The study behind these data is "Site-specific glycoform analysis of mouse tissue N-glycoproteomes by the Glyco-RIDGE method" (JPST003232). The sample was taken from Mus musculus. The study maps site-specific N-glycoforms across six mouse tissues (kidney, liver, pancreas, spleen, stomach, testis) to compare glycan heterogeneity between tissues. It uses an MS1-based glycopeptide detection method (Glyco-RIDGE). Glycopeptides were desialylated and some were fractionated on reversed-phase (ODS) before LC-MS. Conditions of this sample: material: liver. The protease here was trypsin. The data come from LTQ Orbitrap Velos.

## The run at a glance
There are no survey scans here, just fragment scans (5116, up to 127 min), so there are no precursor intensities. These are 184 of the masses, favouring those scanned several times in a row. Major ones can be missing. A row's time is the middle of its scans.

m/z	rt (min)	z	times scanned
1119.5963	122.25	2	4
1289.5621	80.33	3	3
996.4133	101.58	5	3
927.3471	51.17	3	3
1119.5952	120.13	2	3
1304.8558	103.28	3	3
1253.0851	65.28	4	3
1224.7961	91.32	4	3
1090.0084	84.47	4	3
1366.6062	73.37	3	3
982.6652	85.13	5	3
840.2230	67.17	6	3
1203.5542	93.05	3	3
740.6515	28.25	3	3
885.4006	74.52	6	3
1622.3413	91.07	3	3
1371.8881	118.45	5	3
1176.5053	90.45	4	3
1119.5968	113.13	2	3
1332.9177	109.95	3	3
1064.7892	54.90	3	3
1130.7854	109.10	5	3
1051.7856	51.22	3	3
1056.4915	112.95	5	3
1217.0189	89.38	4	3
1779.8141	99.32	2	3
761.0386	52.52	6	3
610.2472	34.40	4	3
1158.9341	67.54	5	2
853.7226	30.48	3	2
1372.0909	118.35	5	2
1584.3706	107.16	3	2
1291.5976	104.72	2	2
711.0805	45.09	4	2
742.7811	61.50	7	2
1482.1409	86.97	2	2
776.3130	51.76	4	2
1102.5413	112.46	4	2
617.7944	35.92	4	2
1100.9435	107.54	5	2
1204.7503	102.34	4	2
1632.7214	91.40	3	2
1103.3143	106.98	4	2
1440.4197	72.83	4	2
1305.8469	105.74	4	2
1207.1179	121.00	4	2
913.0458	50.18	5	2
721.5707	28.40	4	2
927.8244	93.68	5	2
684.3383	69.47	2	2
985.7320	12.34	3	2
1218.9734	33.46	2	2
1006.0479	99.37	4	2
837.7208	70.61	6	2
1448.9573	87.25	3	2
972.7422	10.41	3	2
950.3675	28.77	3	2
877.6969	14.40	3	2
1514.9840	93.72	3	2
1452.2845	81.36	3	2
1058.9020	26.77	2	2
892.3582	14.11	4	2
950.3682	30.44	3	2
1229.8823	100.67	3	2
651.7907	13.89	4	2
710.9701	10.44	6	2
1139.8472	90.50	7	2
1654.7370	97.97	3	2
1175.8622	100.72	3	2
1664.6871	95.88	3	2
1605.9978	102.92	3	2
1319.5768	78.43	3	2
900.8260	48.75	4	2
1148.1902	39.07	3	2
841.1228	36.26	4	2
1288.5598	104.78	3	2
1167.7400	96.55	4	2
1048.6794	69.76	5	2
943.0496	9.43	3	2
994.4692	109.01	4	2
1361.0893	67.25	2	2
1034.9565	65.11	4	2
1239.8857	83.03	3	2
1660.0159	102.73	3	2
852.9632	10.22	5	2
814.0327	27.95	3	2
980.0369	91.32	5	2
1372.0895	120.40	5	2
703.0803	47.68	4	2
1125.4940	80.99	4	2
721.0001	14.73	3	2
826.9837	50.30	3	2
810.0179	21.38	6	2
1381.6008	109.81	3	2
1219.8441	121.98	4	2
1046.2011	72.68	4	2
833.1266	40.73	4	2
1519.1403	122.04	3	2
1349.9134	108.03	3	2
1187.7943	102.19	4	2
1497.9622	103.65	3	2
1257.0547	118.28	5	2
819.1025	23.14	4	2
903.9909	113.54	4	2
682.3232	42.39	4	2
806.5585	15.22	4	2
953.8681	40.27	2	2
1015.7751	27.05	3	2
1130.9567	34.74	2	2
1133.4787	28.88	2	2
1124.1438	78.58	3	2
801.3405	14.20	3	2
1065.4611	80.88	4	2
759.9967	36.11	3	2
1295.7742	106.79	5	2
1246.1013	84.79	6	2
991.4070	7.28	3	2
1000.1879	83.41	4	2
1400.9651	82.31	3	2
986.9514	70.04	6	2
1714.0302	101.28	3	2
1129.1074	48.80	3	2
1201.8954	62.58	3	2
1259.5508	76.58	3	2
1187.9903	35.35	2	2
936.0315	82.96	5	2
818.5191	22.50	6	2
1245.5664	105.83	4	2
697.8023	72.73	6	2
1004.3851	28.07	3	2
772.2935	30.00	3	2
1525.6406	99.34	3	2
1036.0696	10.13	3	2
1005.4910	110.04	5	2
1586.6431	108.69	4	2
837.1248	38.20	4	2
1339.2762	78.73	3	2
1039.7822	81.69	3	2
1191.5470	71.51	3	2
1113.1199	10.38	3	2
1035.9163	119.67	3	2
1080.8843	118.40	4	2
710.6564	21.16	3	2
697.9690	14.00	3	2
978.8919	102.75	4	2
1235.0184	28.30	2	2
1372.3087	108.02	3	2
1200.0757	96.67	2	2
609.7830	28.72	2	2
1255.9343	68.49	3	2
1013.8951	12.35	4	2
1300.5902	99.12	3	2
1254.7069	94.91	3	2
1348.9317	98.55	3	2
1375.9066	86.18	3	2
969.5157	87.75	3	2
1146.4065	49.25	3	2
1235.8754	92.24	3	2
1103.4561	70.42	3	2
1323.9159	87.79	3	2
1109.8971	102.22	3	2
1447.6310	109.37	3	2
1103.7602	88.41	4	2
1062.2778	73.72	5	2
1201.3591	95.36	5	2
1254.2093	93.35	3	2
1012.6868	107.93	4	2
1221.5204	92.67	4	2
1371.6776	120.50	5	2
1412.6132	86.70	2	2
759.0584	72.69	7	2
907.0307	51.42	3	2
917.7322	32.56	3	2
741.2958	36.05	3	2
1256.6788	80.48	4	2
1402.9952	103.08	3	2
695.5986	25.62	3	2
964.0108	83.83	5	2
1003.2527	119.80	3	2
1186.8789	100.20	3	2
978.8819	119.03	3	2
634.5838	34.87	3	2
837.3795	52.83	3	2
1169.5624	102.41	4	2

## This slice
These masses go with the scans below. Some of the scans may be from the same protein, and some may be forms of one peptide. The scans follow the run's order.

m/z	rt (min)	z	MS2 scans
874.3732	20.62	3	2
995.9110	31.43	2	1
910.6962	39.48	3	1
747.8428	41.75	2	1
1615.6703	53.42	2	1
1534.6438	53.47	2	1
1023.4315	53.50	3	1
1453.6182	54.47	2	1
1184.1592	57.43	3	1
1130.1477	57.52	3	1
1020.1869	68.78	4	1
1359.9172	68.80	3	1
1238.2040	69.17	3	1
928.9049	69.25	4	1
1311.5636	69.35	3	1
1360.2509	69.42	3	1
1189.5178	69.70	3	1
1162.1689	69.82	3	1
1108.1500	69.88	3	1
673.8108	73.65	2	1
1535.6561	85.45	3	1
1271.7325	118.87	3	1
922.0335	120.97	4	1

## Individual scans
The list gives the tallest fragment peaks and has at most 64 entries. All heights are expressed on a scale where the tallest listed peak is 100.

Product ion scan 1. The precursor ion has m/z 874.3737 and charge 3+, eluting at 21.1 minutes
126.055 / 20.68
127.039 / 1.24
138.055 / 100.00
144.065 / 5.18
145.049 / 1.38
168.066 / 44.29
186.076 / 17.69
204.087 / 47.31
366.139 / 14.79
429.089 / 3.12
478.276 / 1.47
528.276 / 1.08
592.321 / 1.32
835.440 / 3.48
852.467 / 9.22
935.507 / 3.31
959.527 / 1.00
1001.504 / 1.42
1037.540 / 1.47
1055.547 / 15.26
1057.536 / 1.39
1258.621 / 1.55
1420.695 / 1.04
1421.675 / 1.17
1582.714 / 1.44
Explained peaks: b5+ 478.276, b6+ 592.321, oxonium HexNAc fragment 138.055, oxonium HexNAc fragment 144.065, oxonium HexNAc-2H2O 168.066, oxonium HexNAc-H2O 186.076, oxonium HexNAc 204.087, oxonium HexHexNAc 366.139, Y1++ 528.276, Y0+ 852.467, Y1+ 1055.547, Y2+ 1258.621, Y3+ 1420.695, Y4+ 1582.714
Peptide call: GLIGHNNK with an N-glycan of about 1769 Da, composition not settled
Confidence in the match: 90%
From: Low affinity immunoglobulin gamma Fc region receptor III-A (Fcgr4, A0A0B4J1G0)

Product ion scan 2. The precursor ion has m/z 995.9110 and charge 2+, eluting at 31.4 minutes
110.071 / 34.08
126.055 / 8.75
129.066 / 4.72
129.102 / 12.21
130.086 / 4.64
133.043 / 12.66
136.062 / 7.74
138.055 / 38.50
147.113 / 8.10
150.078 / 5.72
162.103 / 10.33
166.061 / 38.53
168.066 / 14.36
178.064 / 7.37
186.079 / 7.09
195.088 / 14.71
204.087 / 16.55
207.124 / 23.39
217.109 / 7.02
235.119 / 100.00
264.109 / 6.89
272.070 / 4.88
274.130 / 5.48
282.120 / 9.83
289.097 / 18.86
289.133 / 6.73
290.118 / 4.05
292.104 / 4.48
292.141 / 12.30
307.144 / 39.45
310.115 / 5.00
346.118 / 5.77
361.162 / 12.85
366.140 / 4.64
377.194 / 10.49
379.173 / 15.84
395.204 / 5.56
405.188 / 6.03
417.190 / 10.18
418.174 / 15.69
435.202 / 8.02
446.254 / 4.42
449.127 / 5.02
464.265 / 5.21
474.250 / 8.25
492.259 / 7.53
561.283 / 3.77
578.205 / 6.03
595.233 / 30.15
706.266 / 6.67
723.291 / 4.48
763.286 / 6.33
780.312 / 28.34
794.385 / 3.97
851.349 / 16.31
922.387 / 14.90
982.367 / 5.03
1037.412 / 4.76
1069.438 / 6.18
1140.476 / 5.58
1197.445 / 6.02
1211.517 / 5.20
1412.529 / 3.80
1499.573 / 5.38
Explained peaks: y1+ 147.113, y2+ 307.144, y3+ 435.202, y4+ 595.233, y5+ 723.291, y6+ 780.312, y7+ 851.349, y8+ 922.387, y9+ 1037.412, y10+ 1197.445, y12+ 1412.529, y13+ 1499.573, b2+ 235.119, b3+ 292.141, b4+ 379.173, b5+ 492.259, b8+ 794.385, b10+ 1069.438, b11+ 1140.476, b12+ 1211.517, y1-H2O+ 129.102, y1-NH3+ 130.086, y2-H2O+ 289.133, y2-NH3+ 290.118, y3-H2O+ 417.190, y3-NH3+ 418.174, y4-NH3+ 578.205, y5-NH3+ 706.266, y6-NH3+ 763.286, b2-H2O+ 217.109, b3-H2O+ 274.130, b4-H2O+ 361.162, b5-H2O+ 474.250, b6-H2O+ 561.283, a2+ 207.124, a5+ 464.265, internal AG 129.066, internal HG 195.088, internal HGS-H2O 264.109, internal HGS 282.120, internal QC[Carbamidomethyl] 289.097, internal GQC[Carbamidomethyl] 346.118, internal HGSI 395.204, internal C[Carbamidomethyl]QC[Carbamidomethyl] 449.127, imm(H) 110.071, imm(C(cam)) 133.043
Peptide call: PHGSISSQC[Carbamidomethyl]DAAGQC[Carbamidomethyl]QC[Carbamidomethyl]K
Confidence in the match: 99%
From: Basement membrane-specific heparan sulfate proteoglycan core protein (Hspg2, E9PZ16)

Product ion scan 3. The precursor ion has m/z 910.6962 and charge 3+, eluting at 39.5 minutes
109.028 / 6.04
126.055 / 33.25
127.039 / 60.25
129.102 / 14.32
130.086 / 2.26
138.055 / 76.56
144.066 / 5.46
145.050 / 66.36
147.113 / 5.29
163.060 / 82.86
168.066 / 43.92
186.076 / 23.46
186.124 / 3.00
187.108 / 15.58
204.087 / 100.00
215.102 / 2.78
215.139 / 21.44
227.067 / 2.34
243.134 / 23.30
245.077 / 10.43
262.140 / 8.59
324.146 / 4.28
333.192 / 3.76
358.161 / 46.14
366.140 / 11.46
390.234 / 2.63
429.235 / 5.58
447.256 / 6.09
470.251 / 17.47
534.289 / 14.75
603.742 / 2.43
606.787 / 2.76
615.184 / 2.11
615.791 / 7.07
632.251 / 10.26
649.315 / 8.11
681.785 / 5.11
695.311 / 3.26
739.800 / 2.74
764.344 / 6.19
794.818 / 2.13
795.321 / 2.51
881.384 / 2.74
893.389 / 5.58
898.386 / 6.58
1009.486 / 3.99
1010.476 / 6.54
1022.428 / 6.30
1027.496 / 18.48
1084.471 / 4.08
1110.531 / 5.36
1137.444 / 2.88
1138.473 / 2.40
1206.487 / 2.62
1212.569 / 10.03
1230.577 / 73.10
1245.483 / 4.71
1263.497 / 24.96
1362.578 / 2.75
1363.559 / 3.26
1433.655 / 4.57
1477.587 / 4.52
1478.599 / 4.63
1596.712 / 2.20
Explained peaks: y1+ 147.113, y2+ 333.192, y3+ 470.251, y6+++ 262.140, b6+ 695.311, b7+ 881.384, y1-H2O+ 129.102, y1-NH3+ 130.086, b2-NH3+ 227.067, oxonium HexNAc fragment 138.055, oxonium HexNAc fragment 144.066, oxonium HexNAc-2H2O 168.066, oxonium HexNAc-H2O 186.076, oxonium HexNAc 204.087, oxonium HexHexNAc 366.140, Y1++ 615.791, Y0+ 1027.496, Y1+ 1230.577, Y2+ 1433.655, internal HW 324.146
Peptide call: EN[Glycan:HexNAc2Hex8]NSIHWK
Confidence in the match: 90%
From: Murinoglobulin-1 (Mug1, P28665)

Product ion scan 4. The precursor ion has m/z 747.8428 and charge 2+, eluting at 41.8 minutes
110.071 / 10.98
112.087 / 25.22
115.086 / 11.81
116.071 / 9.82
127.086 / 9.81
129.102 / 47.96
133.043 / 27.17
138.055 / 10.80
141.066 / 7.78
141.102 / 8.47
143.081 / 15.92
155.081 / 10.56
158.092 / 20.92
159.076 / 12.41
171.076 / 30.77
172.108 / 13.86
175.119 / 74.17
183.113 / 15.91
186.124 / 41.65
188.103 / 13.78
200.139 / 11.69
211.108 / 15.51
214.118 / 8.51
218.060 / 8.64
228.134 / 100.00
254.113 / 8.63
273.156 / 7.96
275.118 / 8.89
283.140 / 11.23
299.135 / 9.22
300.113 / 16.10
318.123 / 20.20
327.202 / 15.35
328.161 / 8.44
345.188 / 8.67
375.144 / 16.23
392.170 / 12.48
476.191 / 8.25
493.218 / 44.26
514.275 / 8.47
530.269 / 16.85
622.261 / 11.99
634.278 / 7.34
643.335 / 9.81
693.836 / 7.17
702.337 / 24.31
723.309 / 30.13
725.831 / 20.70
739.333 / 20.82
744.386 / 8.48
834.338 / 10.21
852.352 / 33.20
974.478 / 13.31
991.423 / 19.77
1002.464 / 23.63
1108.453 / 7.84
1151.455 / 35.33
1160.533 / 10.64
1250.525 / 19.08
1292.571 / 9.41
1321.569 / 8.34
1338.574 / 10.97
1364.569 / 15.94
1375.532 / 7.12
Explained peaks: y1+ 175.119, y3+ 392.170, y4+ 493.218, y5+ 622.261, y6+ 723.309, y7+ 852.352, y10++ 634.278, b2+ 228.134, b3+ 327.202, b5+ 643.335, b8+ 1002.464, b10+ 1160.533, y1-NH3+ 158.092, y2-NH3+ 318.123, y3-NH3+ 375.144, y4-NH3+ 476.191, y7-H2O+ 834.338, y8-NH3+ 991.423, y9-NH3+ 1151.455, y10-NH3+ 1250.525, y11-NH3+ 1364.569, b2-NH3+ 211.108, a2+ 200.139, prec-NH3++ 739.333, internal TG-H2O 141.066, internal TG 159.076, internal NV-CO 186.124, internal NV 214.118, internal GC[Carbamidomethyl] 218.060, imm(R-NH3) 112.087, imm(C(cam)) 133.043
Peptide call: INVC[Carbamidomethyl]RETETGC[Carbamidomethyl]R
Confidence in the match: 99%
From: Murinoglobulin-1 (Mug1, P28665)

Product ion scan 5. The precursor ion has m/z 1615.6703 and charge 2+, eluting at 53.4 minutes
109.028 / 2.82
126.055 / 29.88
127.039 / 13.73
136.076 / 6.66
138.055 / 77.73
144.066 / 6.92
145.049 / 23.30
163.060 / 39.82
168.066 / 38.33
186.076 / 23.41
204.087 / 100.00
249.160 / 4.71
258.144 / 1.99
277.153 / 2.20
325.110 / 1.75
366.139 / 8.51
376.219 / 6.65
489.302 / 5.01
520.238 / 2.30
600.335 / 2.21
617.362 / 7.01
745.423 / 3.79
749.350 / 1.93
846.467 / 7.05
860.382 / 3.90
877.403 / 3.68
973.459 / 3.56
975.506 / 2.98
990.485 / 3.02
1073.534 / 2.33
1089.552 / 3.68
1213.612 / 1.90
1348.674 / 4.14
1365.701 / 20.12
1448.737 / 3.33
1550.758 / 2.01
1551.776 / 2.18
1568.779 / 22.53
Explained peaks: y3+ 376.219, y4+ 489.302, y5+ 617.362, y6+ 745.423, y7+ 846.467, y8+ 975.506, y9+ 1089.552, b2+ 277.153, b4+ 520.238, b6+ 749.350, b7+ 877.403, b8+ 990.485, y2-NH3+ 258.144, y5-NH3+ 600.335, b7-NH3+ 860.382, b8-NH3+ 973.459, b9-H2O+ 1073.534, a2+ 249.160, oxonium HexNAc fragment 138.055, oxonium HexNAc fragment 144.066, oxonium HexNAc-2H2O 168.066, oxonium HexNAc-H2O 186.076, oxonium HexNAc 204.087, oxonium HexHexNAc 366.139, Y0+ 1365.701, Y1+ 1568.779, imm(Y) 136.076
Peptide call: YLN[Glycan:HexNAc2Hex9]ETQQLTQK
Confidence in the match: 90%
From: Murinoglobulin-1 (Mug1, P28665)

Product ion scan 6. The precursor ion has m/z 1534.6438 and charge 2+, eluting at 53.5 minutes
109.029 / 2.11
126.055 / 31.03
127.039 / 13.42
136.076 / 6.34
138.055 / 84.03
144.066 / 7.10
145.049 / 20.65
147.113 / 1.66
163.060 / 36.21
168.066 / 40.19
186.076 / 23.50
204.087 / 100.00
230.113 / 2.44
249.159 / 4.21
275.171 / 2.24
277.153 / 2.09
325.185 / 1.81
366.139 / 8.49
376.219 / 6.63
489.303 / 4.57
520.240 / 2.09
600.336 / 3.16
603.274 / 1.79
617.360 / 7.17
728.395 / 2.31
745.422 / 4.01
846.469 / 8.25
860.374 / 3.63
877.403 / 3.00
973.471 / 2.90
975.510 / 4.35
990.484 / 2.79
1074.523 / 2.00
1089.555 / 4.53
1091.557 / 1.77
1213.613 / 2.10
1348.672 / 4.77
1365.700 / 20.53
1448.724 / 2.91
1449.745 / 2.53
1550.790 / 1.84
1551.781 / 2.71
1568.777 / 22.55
Explained peaks: y1+ 147.113, y2+ 275.171, y3+ 376.219, y4+ 489.303, y5+ 617.360, y6+ 745.422, y7+ 846.469, y8+ 975.510, y9+ 1089.555, b2+ 277.153, b4+ 520.240, b7+ 877.403, b8+ 990.484, y5-NH3+ 600.336, y6-NH3+ 728.395, b5-H2O+ 603.274, b7-NH3+ 860.374, b8-NH3+ 973.471, a2+ 249.159, oxonium HexNAc fragment 138.055, oxonium HexNAc fragment 144.066, oxonium HexNAc-2H2O 168.066, oxonium HexNAc-H2O 186.076, oxonium HexNAc 204.087, oxonium HexHexNAc 366.139, Y0+ 1365.700, Y1+ 1568.777, internal TQ 230.113, imm(Y) 136.076
Peptide call: YLN[Glycan:HexNAc2Hex8]ETQQLTQK
Confidence in the match: 90%
From: Murinoglobulin-1 (Mug1, P28665)

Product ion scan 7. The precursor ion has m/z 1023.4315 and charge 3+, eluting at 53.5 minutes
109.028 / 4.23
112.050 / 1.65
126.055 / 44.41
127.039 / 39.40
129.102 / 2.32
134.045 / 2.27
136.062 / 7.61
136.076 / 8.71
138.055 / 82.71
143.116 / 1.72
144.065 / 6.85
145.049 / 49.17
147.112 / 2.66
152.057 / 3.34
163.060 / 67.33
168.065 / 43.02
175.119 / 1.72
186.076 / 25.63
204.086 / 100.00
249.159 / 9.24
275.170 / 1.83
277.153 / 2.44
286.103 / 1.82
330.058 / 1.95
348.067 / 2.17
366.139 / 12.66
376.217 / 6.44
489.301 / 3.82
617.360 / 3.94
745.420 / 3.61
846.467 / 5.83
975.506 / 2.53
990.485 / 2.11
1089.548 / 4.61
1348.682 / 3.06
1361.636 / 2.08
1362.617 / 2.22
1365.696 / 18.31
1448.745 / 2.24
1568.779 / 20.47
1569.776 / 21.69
Explained peaks: y1+ 147.112, y2+ 275.170, y3+ 376.217, y4+ 489.301, y5+ 617.360, y6+ 745.420, y7+ 846.467, y8+ 975.506, y9+ 1089.548, b2+ 277.153, b8+ 990.485, y1-H2O+ 129.102, a2+ 249.159, oxonium HexNAc fragment 138.055, oxonium HexNAc fragment 144.065, oxonium HexNAc-2H2O 168.065, oxonium HexNAc-H2O 186.076, oxonium HexNAc 204.086, oxonium HexHexNAc 366.139, Y0+ 1365.696, Y1+ 1568.779, imm(Y) 136.076, Y1+ M+1 1569.776
Peptide call: YLN[Glycan:HexNAc2Hex8]ETQQLTQK
Confidence in the match: 90%
From: Murinoglobulin-1 (Mug1, P28665)

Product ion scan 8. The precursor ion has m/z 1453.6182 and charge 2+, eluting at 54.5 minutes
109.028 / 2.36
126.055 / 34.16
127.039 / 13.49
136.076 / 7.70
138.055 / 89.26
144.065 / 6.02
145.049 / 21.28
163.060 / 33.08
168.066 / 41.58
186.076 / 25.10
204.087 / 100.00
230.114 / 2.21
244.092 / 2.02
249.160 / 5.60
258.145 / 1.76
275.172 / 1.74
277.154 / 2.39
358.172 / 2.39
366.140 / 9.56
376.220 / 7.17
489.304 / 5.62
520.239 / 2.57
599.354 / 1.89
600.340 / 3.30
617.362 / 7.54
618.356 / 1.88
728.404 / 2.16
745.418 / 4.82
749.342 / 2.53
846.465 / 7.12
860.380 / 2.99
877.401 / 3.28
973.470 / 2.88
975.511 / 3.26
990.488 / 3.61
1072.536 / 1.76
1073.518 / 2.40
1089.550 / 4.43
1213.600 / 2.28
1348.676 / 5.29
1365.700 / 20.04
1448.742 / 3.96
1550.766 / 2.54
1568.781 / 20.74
Explained peaks: y2+ 275.172, y3+ 376.220, y4+ 489.304, y5+ 617.362, y6+ 745.418, y7+ 846.465, y8+ 975.511, y9+ 1089.550, b2+ 277.154, b4+ 520.239, b6+ 749.342, b7+ 877.401, b8+ 990.488, y2-NH3+ 258.145, y5-H2O+ 599.354, y5-NH3+ 600.340, y9-NH3+ 1072.536, b7-NH3+ 860.380, b8-NH3+ 973.470, b9-H2O+ 1073.518, a2+ 249.160, oxonium HexNAc fragment 138.055, oxonium HexNAc fragment 144.065, oxonium HexNAc-2H2O 168.066, oxonium HexNAc-H2O 186.076, oxonium HexNAc 204.087, oxonium HexHexNAc 366.140, Y0+ 1365.700, Y1+ 1568.781, internal TQ 230.114, internal NE 244.092, internal TQQ 358.172, imm(Y) 136.076
Peptide call: YLN[Glycan:HexNAc2Hex7]ETQQLTQK
Confidence in the match: 90%
From: Murinoglobulin-1 (Mug1, P28665)

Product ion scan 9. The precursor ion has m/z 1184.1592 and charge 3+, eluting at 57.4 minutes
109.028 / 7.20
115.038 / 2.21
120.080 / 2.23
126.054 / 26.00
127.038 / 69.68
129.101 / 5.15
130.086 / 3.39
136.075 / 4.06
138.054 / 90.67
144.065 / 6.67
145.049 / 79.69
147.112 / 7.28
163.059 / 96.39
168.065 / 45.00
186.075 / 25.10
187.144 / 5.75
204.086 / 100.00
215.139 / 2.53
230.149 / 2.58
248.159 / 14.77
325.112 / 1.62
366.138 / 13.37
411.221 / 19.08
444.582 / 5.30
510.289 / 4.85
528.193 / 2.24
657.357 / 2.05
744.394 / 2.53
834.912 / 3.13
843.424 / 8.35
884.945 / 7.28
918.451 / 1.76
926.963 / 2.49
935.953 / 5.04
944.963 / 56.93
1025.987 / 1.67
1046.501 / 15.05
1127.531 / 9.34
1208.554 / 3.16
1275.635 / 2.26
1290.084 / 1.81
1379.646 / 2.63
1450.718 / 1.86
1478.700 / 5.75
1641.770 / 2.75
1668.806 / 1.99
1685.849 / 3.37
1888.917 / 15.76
Explained peaks: y1+ 147.112, y2+ 248.159, y3+ 411.221, y4+ 510.289, y5+ 657.357, y6+ 744.394, b2+ 215.139, b11+ 1275.635, y1-H2O+ 129.101, y1-NH3+ 130.086, y2-H2O+ 230.149, a2+ 187.144, oxonium HexNAc fragment 138.054, oxonium HexNAc fragment 144.065, oxonium HexNAc-2H2O 168.065, oxonium HexNAc-H2O 186.075, oxonium HexNAc 204.086, oxonium HexHexNAc 366.138, oxonium Hex2HexNAc 528.193, Y0++ 843.424, Y1++ 944.963, Y2++ 1046.501, Y3++ 1127.531, Y4++ 1208.554, Y0+ 1685.849, Y1+ 1888.917, imm(F) 120.080, imm(Y) 136.075
Peptide call: TIEQERN[Glycan:HexNAc2Hex9]ASFVYTK
Confidence in the match: 90%
From: Murinoglobulin-1 (Mug1, P28665)

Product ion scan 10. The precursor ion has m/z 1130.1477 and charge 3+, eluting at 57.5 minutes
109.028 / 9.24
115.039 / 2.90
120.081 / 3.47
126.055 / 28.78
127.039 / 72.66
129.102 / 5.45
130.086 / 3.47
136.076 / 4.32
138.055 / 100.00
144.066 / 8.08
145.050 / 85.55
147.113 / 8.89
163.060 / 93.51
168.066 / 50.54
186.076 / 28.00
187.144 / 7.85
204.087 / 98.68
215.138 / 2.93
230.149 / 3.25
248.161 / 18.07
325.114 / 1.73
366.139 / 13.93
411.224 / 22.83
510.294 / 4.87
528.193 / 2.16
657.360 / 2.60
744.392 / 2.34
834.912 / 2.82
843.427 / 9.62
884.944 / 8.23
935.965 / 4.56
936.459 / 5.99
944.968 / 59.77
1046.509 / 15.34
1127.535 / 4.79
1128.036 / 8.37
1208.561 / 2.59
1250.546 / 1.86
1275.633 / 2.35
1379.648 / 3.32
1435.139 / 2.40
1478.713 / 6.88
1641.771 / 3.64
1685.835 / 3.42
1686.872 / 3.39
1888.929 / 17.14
Explained peaks: y1+ 147.113, y2+ 248.161, y3+ 411.224, y4+ 510.294, y5+ 657.360, y6+ 744.392, b2+ 215.138, b11+ 1275.633, y1-H2O+ 129.102, y1-NH3+ 130.086, y2-H2O+ 230.149, a2+ 187.144, oxonium HexNAc fragment 138.055, oxonium HexNAc fragment 144.066, oxonium HexNAc-2H2O 168.066, oxonium HexNAc-H2O 186.076, oxonium HexNAc 204.087, oxonium HexHexNAc 366.139, oxonium Hex2HexNAc 528.193, Y0++ 843.427, Y1++ 944.968, Y2++ 1046.509, Y3++ 1127.535, Y4++ 1208.561, Y0+ 1685.835, Y1+ 1888.929, imm(F) 120.081, imm(Y) 136.076, Y3++ M+1 1128.036
Peptide call: TIEQERN[Glycan:HexNAc2Hex8]ASFVYTK
Confidence in the match: 90%
From: Murinoglobulin-1 (Mug1, P28665)

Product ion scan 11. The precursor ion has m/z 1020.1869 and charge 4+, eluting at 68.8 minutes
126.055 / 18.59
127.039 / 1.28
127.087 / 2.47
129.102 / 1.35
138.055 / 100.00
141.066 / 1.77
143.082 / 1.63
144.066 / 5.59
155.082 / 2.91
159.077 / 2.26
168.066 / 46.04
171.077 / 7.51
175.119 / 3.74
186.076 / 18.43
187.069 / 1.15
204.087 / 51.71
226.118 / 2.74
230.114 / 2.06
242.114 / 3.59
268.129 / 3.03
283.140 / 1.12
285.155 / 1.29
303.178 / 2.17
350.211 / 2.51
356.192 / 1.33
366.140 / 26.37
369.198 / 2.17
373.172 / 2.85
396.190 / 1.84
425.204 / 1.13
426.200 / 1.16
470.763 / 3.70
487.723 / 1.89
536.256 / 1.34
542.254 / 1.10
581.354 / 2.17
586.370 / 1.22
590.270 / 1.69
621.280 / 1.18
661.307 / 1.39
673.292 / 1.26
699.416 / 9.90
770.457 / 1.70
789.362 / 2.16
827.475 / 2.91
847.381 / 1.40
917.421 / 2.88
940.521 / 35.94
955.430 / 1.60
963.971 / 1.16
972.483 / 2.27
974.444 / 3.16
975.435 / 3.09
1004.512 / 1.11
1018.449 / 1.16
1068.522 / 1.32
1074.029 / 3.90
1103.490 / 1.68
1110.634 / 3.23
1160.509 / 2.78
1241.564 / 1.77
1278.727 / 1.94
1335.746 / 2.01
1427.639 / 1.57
Explained peaks: y1+ 175.119, y3+ 369.198, y5+ 581.354, b2+ 230.114, b6-H2O+ 673.292, oxonium HexNAc fragment 138.055, oxonium HexNAc fragment 144.066, oxonium HexNAc-2H2O 168.066, oxonium HexNAc-H2O 186.076, oxonium HexNAc 204.087, oxonium HexHexNAc 366.140, Y0++ 972.483, Y1++ 1074.029
Peptide call: TQLTC[Carbamidomethyl]SLNSSGVDIVGHR with an N-glycan of about 2134 Da, composition not settled
Confidence in the match: 90%
From: Basigin (Bsg, P18572)

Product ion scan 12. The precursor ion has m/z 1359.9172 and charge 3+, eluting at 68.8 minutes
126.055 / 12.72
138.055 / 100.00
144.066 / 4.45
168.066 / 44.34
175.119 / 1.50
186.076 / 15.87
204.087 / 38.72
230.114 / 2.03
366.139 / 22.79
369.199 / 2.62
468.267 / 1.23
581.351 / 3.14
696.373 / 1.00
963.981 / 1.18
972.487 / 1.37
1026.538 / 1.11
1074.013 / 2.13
Explained peaks: y1+ 175.119, y3+ 369.199, y4+ 468.267, y5+ 581.351, y6+ 696.373, y10+ 1026.538, b2+ 230.114, oxonium HexNAc fragment 138.055, oxonium HexNAc fragment 144.066, oxonium HexNAc-2H2O 168.066, oxonium HexNAc-H2O 186.076, oxonium HexNAc 204.087, oxonium HexHexNAc 366.139, Y0++ 972.487, Y1++ 1074.013
Peptide call: TQLTC[Carbamidomethyl]SLNSSGVDIVGHR carrying about 2134 Da of N-glycan of unsettled composition
Confidence in the match: 90%
From: Basigin (Bsg, P18572)

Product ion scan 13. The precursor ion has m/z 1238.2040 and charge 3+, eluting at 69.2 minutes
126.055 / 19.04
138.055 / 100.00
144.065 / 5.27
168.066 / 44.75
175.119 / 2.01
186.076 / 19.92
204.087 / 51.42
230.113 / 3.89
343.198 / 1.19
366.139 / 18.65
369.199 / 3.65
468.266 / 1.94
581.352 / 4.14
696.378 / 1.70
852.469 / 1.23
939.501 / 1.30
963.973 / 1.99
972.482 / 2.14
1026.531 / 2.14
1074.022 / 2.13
Explained peaks: y1+ 175.119, y3+ 369.199, y4+ 468.266, y5+ 581.352, y6+ 696.378, y8+ 852.469, y9+ 939.501, y10+ 1026.531, b2+ 230.113, b3+ 343.198, oxonium HexNAc fragment 138.055, oxonium HexNAc fragment 144.065, oxonium HexNAc-2H2O 168.066, oxonium HexNAc-H2O 186.076, oxonium HexNAc 204.087, oxonium HexHexNAc 366.139, Y0++ 972.482, Y1++ 1074.022
Peptide call: TQLTC[Carbamidomethyl]SLNSSGVDIVGHR, glycosylated (about 1769 Da of glycan, composition uncertain)
Confidence in the match: 90%
From: Basigin (Bsg, P18572)

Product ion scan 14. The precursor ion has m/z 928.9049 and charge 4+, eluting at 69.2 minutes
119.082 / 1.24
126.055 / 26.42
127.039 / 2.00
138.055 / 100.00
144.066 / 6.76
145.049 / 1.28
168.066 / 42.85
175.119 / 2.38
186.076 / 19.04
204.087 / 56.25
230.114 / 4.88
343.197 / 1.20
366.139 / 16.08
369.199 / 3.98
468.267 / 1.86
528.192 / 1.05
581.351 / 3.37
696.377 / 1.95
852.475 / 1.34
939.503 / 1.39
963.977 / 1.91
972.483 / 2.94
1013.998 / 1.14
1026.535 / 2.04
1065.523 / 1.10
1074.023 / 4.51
Explained peaks: y1+ 175.119, y3+ 369.199, y4+ 468.267, y5+ 581.351, y6+ 696.377, y8+ 852.475, y9+ 939.503, y10+ 1026.535, b2+ 230.114, b3+ 343.197, oxonium HexNAc fragment 138.055, oxonium HexNAc fragment 144.066, oxonium HexNAc-2H2O 168.066, oxonium HexNAc-H2O 186.076, oxonium HexNAc 204.087, oxonium HexHexNAc 366.139, oxonium Hex2HexNAc 528.192, Y0++ 972.483, Y1++ 1074.023
Peptide call: TQLTC[Carbamidomethyl]SLNSSGVDIVGHR with an N-glycan of about 1769 Da, composition not settled
Confidence in the match: 90%
From: Basigin (Bsg, P18572)

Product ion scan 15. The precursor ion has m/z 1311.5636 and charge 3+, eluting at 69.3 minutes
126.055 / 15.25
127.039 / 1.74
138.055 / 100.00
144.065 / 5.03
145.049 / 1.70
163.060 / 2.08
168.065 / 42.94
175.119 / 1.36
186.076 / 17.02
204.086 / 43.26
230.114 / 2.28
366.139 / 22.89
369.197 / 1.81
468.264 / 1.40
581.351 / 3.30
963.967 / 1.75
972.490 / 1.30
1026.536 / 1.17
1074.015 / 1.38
Explained peaks: y1+ 175.119, y3+ 369.197, y4+ 468.264, y5+ 581.351, y10+ 1026.536, b2+ 230.114, oxonium HexNAc fragment 138.055, oxonium HexNAc fragment 144.065, oxonium HexNAc-2H2O 168.065, oxonium HexNAc-H2O 186.076, oxonium HexNAc 204.086, oxonium HexHexNAc 366.139, Y0++ 972.490, Y1++ 1074.015
Peptide call: TQLTC[Carbamidomethyl]SLN[Glycan:HexNAc5Hex6]SSGVDIVGHR via the M+1 peak
Confidence in the match: 90%
From: Basigin (Bsg, P18572)

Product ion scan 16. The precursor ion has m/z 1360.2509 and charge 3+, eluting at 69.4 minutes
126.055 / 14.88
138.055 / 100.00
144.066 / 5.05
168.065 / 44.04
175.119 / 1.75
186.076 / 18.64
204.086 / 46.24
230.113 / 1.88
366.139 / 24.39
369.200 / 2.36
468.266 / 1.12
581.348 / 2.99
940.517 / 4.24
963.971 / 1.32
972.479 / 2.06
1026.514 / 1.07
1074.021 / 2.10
Explained peaks: y1+ 175.119, y3+ 369.200, y4+ 468.266, y5+ 581.348, y10+ 1026.514, b2+ 230.113, oxonium HexNAc fragment 138.055, oxonium HexNAc fragment 144.066, oxonium HexNAc-2H2O 168.065, oxonium HexNAc-H2O 186.076, oxonium HexNAc 204.086, oxonium HexHexNAc 366.139, Y0++ 972.479, Y1++ 1074.021
Peptide call: TQLTC[Carbamidomethyl]SLNSSGVDIVGHR carrying about 2134 Da of N-glycan of unsettled composition, taking the precursor as the M+1 isotope peak
Confidence in the match: 90%
From: Basigin (Bsg, P18572)

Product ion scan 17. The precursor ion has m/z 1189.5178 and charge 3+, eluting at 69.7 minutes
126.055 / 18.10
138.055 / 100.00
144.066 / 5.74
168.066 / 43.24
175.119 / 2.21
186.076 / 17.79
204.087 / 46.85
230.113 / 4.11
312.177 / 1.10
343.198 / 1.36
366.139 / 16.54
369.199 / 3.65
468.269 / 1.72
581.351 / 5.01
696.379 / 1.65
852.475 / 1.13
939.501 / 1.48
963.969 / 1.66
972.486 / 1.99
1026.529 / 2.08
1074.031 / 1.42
Explained peaks: y1+ 175.119, y2+ 312.177, y3+ 369.199, y4+ 468.269, y5+ 581.351, y6+ 696.379, y8+ 852.475, y9+ 939.501, y10+ 1026.529, b2+ 230.113, b3+ 343.198, oxonium HexNAc fragment 138.055, oxonium HexNAc fragment 144.066, oxonium HexNAc-2H2O 168.066, oxonium HexNAc-H2O 186.076, oxonium HexNAc 204.087, oxonium HexHexNAc 366.139, Y0++ 972.486, Y1++ 1074.031
Peptide call: TQLTC[Carbamidomethyl]SLN[Glycan:HexNAc4Hex5]SSGVDIVGHR
Confidence in the match: 90%
From: Basigin (Bsg, P18572)

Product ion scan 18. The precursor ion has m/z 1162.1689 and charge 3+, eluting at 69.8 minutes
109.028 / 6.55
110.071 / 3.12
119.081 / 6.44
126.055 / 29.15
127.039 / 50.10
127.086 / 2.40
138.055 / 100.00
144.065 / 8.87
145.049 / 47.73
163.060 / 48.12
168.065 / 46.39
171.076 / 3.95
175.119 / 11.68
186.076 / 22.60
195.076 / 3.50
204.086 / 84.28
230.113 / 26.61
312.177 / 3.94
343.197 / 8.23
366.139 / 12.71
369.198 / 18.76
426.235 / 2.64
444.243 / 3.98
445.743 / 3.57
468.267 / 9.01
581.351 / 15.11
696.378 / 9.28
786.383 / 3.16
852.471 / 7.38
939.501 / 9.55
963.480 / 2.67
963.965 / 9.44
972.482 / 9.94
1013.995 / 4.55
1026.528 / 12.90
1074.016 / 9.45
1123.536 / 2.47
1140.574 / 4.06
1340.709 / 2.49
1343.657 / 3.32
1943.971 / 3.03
Explained peaks: y1+ 175.119, y2+ 312.177, y3+ 369.198, y4+ 468.267, y5+ 581.351, y6+ 696.378, y8+ 852.471, y9+ 939.501, y10+ 1026.528, y11+ 1140.574, b2+ 230.113, b3+ 343.197, b4+ 444.243, b4-H2O+ 426.235, b7-H2O+ 786.383, oxonium HexNAc fragment 138.055, oxonium HexNAc fragment 144.065, oxonium HexNAc-2H2O 168.065, oxonium HexNAc-H2O 186.076, oxonium HexNAc 204.086, oxonium HexHexNAc 366.139, Y0++ 972.482, Y1++ 1074.016, Y0+ 1943.971, imm(H) 110.071
Peptide call: TQLTC[Carbamidomethyl]SLN[Glycan:HexNAc2Hex7]SSGVDIVGHR
Confidence in the match: 90%
From: Basigin (Bsg, P18572)

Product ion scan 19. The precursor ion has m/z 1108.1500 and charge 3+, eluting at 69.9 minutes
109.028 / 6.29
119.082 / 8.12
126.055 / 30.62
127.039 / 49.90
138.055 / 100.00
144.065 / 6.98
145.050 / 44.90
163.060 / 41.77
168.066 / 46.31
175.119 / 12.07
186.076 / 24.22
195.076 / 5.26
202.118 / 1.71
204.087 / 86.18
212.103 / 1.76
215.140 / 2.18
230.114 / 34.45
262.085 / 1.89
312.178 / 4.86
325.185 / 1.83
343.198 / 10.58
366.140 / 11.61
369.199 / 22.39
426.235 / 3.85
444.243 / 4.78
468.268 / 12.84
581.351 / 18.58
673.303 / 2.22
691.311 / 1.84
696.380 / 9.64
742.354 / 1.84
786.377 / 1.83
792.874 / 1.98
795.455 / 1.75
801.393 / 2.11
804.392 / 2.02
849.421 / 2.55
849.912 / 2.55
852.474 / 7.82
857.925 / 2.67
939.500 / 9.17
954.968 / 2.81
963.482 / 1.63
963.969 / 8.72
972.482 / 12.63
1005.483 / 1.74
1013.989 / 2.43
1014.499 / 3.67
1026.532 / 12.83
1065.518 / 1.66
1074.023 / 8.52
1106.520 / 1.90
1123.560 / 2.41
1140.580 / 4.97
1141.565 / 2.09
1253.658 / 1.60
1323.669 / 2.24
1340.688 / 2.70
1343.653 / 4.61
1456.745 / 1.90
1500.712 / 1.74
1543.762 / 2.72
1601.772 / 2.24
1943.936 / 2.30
Explained peaks: y1+ 175.119, y2+ 312.178, y3+ 369.199, y4+ 468.268, y5+ 581.351, y6+ 696.380, y7+ 795.455, y8+ 852.474, y9+ 939.500, y10+ 1026.532, y11+ 1140.580, y12+ 1253.658, y13+ 1340.688, y14+ 1500.712, y15+ 1601.772, y15++ 801.393, y16++ 857.925, b2+ 230.114, b3+ 343.198, b4+ 444.243, b6+ 691.311, b7+ 804.392, y13-NH3+ 1323.669, y14-NH3++ 742.354, y15-NH3++ 792.874, y16-NH3++ 849.421, b2-H2O+ 212.103, b3-H2O+ 325.185, b4-H2O+ 426.235, b6-H2O+ 673.303, b7-H2O+ 786.377, a2+ 202.118, oxonium HexNAc fragment 138.055, oxonium HexNAc fragment 144.065, oxonium HexNAc-2H2O 168.066, oxonium HexNAc-H2O 186.076, oxonium HexNAc 204.087, oxonium HexHexNAc 366.140, Y0++ 972.482, Y1++ 1074.023, internal LT 215.140, internal TC[Carbamidomethyl] 262.085
Peptide call: TQLTC[Carbamidomethyl]SLN[Glycan:HexNAc2Hex6]SSGVDIVGHR
Confidence in the match: 90%
From: Basigin (Bsg, P18572)

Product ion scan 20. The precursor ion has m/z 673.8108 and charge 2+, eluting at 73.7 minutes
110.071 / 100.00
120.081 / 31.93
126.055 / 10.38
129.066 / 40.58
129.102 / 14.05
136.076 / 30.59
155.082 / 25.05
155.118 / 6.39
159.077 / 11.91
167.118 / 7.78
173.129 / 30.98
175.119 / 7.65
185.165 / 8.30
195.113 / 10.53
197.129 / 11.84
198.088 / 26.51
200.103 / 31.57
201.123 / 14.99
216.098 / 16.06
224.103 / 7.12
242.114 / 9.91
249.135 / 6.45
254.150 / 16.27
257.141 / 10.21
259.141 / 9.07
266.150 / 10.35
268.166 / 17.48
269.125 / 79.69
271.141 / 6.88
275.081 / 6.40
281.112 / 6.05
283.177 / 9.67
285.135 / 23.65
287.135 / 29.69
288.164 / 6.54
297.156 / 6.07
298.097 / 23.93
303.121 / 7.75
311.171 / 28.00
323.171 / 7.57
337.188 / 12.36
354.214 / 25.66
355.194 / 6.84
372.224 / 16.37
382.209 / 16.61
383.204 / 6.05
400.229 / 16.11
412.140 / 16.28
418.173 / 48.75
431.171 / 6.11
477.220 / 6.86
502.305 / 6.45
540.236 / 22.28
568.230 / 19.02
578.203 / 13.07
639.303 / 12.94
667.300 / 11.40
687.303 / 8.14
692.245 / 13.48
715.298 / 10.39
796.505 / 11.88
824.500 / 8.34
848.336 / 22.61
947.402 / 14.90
Explained peaks: y2+ 281.112, y3+ 418.173, y4+ 578.203, y5+ 692.245, y7+ 848.336, y8+ 947.402, b2+ 129.066, b3+ 200.103, b4+ 287.135, b4-H2O+ 269.125, b5-H2O+ 382.209, a4+ 259.141, internal AS 159.077, internal SI-CO 173.129, internal GAS-H2O 198.088, internal SI 201.123, internal GAS 216.098, internal HF-CO 257.141, internal GVN 271.141, internal NC[Carbamidomethyl] 275.081, internal HF 285.135, internal C[Carbamidomethyl]H 298.097, internal NC[Carbamidomethyl]H 412.140, internal GVNC[Carbamidomethyl] 431.171, imm(H) 110.071, imm(F) 120.081
Peptide call: AGASIVGVNC[Carbamidomethyl]HFD
Confidence in the match: 99%
From: Betaine--homocysteine S-methyltransferase 1 (Bhmt, O35490)

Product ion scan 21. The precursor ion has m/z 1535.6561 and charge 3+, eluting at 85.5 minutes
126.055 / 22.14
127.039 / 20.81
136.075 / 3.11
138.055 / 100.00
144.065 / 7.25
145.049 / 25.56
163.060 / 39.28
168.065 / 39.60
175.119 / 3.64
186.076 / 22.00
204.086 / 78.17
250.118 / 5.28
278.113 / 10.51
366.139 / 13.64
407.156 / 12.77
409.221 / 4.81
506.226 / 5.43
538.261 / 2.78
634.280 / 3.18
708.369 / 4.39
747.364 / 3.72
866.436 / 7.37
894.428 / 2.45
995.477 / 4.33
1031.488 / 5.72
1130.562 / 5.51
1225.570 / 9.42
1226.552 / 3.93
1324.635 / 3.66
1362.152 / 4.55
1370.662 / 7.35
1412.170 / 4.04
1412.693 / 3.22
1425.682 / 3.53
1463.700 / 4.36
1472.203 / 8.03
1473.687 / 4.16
Explained peaks: y1+ 175.119, y3+ 409.221, y4+ 538.261, y6+ 708.369, y8+ 866.436, y9+ 995.477, y11+ 1225.570, y12+ 1324.635, y13+ 1425.682, b2+ 278.113, b3+ 407.156, b4+ 506.226, b5+ 634.280, b6+ 747.364, b7+ 894.428, b8+ 1031.488, b9+ 1130.562, a2+ 250.118, oxonium HexNAc fragment 138.055, oxonium HexNAc fragment 144.065, oxonium HexNAc-2H2O 168.065, oxonium HexNAc-H2O 186.076, oxonium HexNAc 204.086, oxonium HexHexNAc 366.139, Y0++ 1370.662, Y1++ 1472.203, imm(Y) 136.075
Peptide call: NYEVQLFHVN[Glycan:HexNAc2Hex9]ATVTEEGTGLEFSR
Confidence in the match: 90%
From: Murinoglobulin-1 (Mug1, P28665)

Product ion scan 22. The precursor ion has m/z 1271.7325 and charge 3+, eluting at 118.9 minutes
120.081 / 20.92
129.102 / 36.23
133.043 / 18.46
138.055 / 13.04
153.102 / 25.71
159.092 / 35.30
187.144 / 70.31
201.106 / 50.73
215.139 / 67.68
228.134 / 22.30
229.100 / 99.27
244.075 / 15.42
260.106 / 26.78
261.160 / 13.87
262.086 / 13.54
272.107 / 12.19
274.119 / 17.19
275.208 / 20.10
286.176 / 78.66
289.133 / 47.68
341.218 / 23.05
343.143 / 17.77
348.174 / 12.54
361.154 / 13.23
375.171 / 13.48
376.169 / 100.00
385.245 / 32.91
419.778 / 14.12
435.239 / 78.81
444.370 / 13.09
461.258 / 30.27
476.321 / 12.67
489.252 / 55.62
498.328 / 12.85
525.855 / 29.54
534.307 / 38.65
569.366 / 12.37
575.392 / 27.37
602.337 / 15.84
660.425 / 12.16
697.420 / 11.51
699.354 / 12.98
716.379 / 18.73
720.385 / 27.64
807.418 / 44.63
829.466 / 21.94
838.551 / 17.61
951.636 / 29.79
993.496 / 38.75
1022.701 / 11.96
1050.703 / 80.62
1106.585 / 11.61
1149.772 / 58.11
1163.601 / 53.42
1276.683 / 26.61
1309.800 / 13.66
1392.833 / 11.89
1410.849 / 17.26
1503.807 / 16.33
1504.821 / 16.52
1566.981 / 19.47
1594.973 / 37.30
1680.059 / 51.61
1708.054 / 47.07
Explained peaks: y2+ 275.208, y3+ 435.239, y4+ 534.307, y5+ 720.385, y6+ 807.418, y7+ 993.496, y8+ 1106.585, y9+ 1163.601, y10+ 1276.683, y12+ 1503.807, b2+ 215.139, b3+ 286.176, b4+ 385.245, b5+ 498.328, b6+ 569.366, b8+ 838.551, b8++ 419.778, b9+ 951.636, b9++ 476.321, b10+ 1050.703, b10++ 525.855, b11+ 1149.772, b11++ 575.392, b12+ 1309.800, b13+ 1410.849, b15+ 1594.973, b16+ 1708.054, y1-H2O+ 129.102, b13-H2O+ 1392.833, b13-NH3++ 697.420, a2+ 187.144, a15+ 1566.981, a16+ 1680.059, internal PM-CO 201.106, internal LN 228.134, internal PM 229.100, internal C[Carbamidomethyl]T-H2O 244.075, internal VC[Carbamidomethyl] 260.106, internal FL 261.160, internal C[Carbamidomethyl]T 262.086, internal WS 274.119, internal C[Carbamidomethyl]K 289.133, internal LLN 341.218, internal VC[Carbamidomethyl]T-H2O 343.143, internal VC[Carbamidomethyl]T 361.154, internal C[Carbamidomethyl]TL 375.171, internal PMF 376.169, internal LPMF 489.252, internal PMFLL 602.337, internal PMFLLN 716.379, imm(F) 120.081, imm(C(cam)) 133.043, imm(W) 159.092, y12+ M+1 1504.821
Peptide call: TLAVLALRLVVC[Carbamidomethyl]TLALPMFLLNLLGLWSWVC[Carbamidomethyl]KK via the M+1 peak
Confidence in the match: 90%
Other possibilities: TLAVLALRLVVC[Carbamidomethyl]TLALPMFLLN[Deamidated]LLGLWSWVC[Carbamidomethyl]KK (confidence 10%)
From: UbiE1 (Tmt1a, Q1XG79)

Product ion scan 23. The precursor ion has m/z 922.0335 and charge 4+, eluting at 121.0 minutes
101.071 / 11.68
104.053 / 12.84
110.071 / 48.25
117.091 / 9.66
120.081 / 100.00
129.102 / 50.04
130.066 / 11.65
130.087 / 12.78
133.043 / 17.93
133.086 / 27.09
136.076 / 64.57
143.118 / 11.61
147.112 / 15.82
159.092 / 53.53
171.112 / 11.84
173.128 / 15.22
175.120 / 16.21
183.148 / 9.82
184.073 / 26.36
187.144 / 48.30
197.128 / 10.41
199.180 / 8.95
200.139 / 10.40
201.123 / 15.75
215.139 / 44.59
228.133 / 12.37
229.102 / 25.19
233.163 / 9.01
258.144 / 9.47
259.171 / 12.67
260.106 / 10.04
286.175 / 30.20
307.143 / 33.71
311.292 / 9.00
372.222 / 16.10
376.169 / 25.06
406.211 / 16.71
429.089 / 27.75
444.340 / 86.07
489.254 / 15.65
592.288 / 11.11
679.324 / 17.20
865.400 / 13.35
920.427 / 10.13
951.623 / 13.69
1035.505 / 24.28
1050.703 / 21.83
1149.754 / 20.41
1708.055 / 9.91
Explained peaks: y1+ 147.112, y2+ 307.143, y3+ 406.211, y4+ 592.288, y5+ 679.324, y6+ 865.400, y8+ 1035.505, b2+ 215.139, b3+ 286.175, b9+ 951.623, b10+ 1050.703, b11+ 1149.754, b16+ 1708.055, y1-H2O+ 129.102, y1-NH3+ 130.087, b2-H2O+ 197.128, a2+ 187.144, internal AV-CO 143.118, internal AV 171.112, internal LN-CO 200.139, internal LN 228.133, internal PM 229.102, internal VC[Carbamidomethyl] 260.106, internal PMF 376.169, internal LPMF 489.254, imm(M) 104.053, imm(F) 120.081, imm(C(cam)) 133.043, imm(W) 159.092
Peptide call: TLAVLALRLVVC[Carbamidomethyl]TLALPMFLLNLLGLWSWVC[Carbamidomethyl]K via the M+1 peak
Confidence in the match: 85%
From: UbiE1 (Tmt1a, Q1XG79)

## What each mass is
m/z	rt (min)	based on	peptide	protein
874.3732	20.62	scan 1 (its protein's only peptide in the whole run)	GLIGHNNK carrying about 1769 Da of N-glycan of unsettled composition	Fcgr4 (rests on one peptide)
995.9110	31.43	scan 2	PHGSISSQC[Carbamidomethyl]DAAGQC[Carbamidomethyl]QC[Carbamidomethyl]K	Hspg2
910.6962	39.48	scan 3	EN[Glycan:HexNAc2Hex8]NSIHWK	Mug1
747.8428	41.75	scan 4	INVC[Carbamidomethyl]RETETGC[Carbamidomethyl]R	Mug1
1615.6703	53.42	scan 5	YLN[Glycan:HexNAc2Hex9]ETQQLTQK	Mug1
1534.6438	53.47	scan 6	YLN[Glycan:HexNAc2Hex8]ETQQLTQK	Mug1
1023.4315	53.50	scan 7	YLN[Glycan:HexNAc2Hex8]ETQQLTQK	Mug1
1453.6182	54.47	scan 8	YLN[Glycan:HexNAc2Hex7]ETQQLTQK	Mug1
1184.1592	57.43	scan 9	TIEQERN[Glycan:HexNAc2Hex9]ASFVYTK	Mug1
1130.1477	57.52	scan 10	TIEQERN[Glycan:HexNAc2Hex8]ASFVYTK	Mug1
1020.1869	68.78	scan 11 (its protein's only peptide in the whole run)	TQLTC[Carbamidomethyl]SLNSSGVDIVGHR with an N-glycan of about 2134 Da, composition not settled	Bsg (rests on one peptide)
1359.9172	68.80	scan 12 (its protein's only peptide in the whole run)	TQLTC[Carbamidomethyl]SLNSSGVDIVGHR carrying about 2134 Da of N-glycan of unsettled composition	Bsg (rests on one peptide)
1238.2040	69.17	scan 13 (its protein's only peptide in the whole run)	TQLTC[Carbamidomethyl]SLNSSGVDIVGHR carrying about 1769 Da of N-glycan of unsettled composition	Bsg (rests on one peptide)
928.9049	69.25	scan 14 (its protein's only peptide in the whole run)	TQLTC[Carbamidomethyl]SLNSSGVDIVGHR plus an N-glycan near 1769 Da; its composition is open	Bsg (rests on one peptide)
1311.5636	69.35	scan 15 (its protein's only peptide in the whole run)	TQLTC[Carbamidomethyl]SLN[Glycan:HexNAc5Hex6]SSGVDIVGHR via the M+1 peak	Bsg (rests on one peptide)
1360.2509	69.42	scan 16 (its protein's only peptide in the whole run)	TQLTC[Carbamidomethyl]SLNSSGVDIVGHR carrying about 2134 Da of N-glycan of unsettled composition, taking the precursor as the M+1 isotope peak	Bsg (rests on one peptide)
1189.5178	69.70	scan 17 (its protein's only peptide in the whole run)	TQLTC[Carbamidomethyl]SLN[Glycan:HexNAc4Hex5]SSGVDIVGHR	Bsg (rests on one peptide)
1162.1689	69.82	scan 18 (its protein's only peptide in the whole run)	TQLTC[Carbamidomethyl]SLN[Glycan:HexNAc2Hex7]SSGVDIVGHR	Bsg (rests on one peptide)
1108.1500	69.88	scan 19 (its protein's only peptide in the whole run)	TQLTC[Carbamidomethyl]SLN[Glycan:HexNAc2Hex6]SSGVDIVGHR	Bsg (rests on one peptide)
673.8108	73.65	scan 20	AGASIVGVNC[Carbamidomethyl]HFD	Bhmt
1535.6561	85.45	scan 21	NYEVQLFHVN[Glycan:HexNAc2Hex9]ATVTEEGTGLEFSR	Mug1
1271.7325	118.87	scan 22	TLAVLALRLVVC[Carbamidomethyl]TLALPMFLLNLLGLWSWVC[Carbamidomethyl]KK via the M+1 peak	Tmt1a
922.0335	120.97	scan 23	TLAVLALRLVVC[Carbamidomethyl]TLALPMFLLNLLGLWSWVC[Carbamidomethyl]K via the M+1 peak	Tmt1a

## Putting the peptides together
- Scans 3, 4, 5, 6, 7, 8, 9, 10 and 21: 5 peptides of Murinoglobulin-1 (Mug1, P28665). These scans cover residues 266-277, 304-327, 991-1001, 1136-1149 and 1179-1186 of its 1476 residues.
- Scans 22 and 23: 2 peptides of UbiE1 (Tmt1a, Q1XG79). These scans cover residues 2-34 of its 246 residues.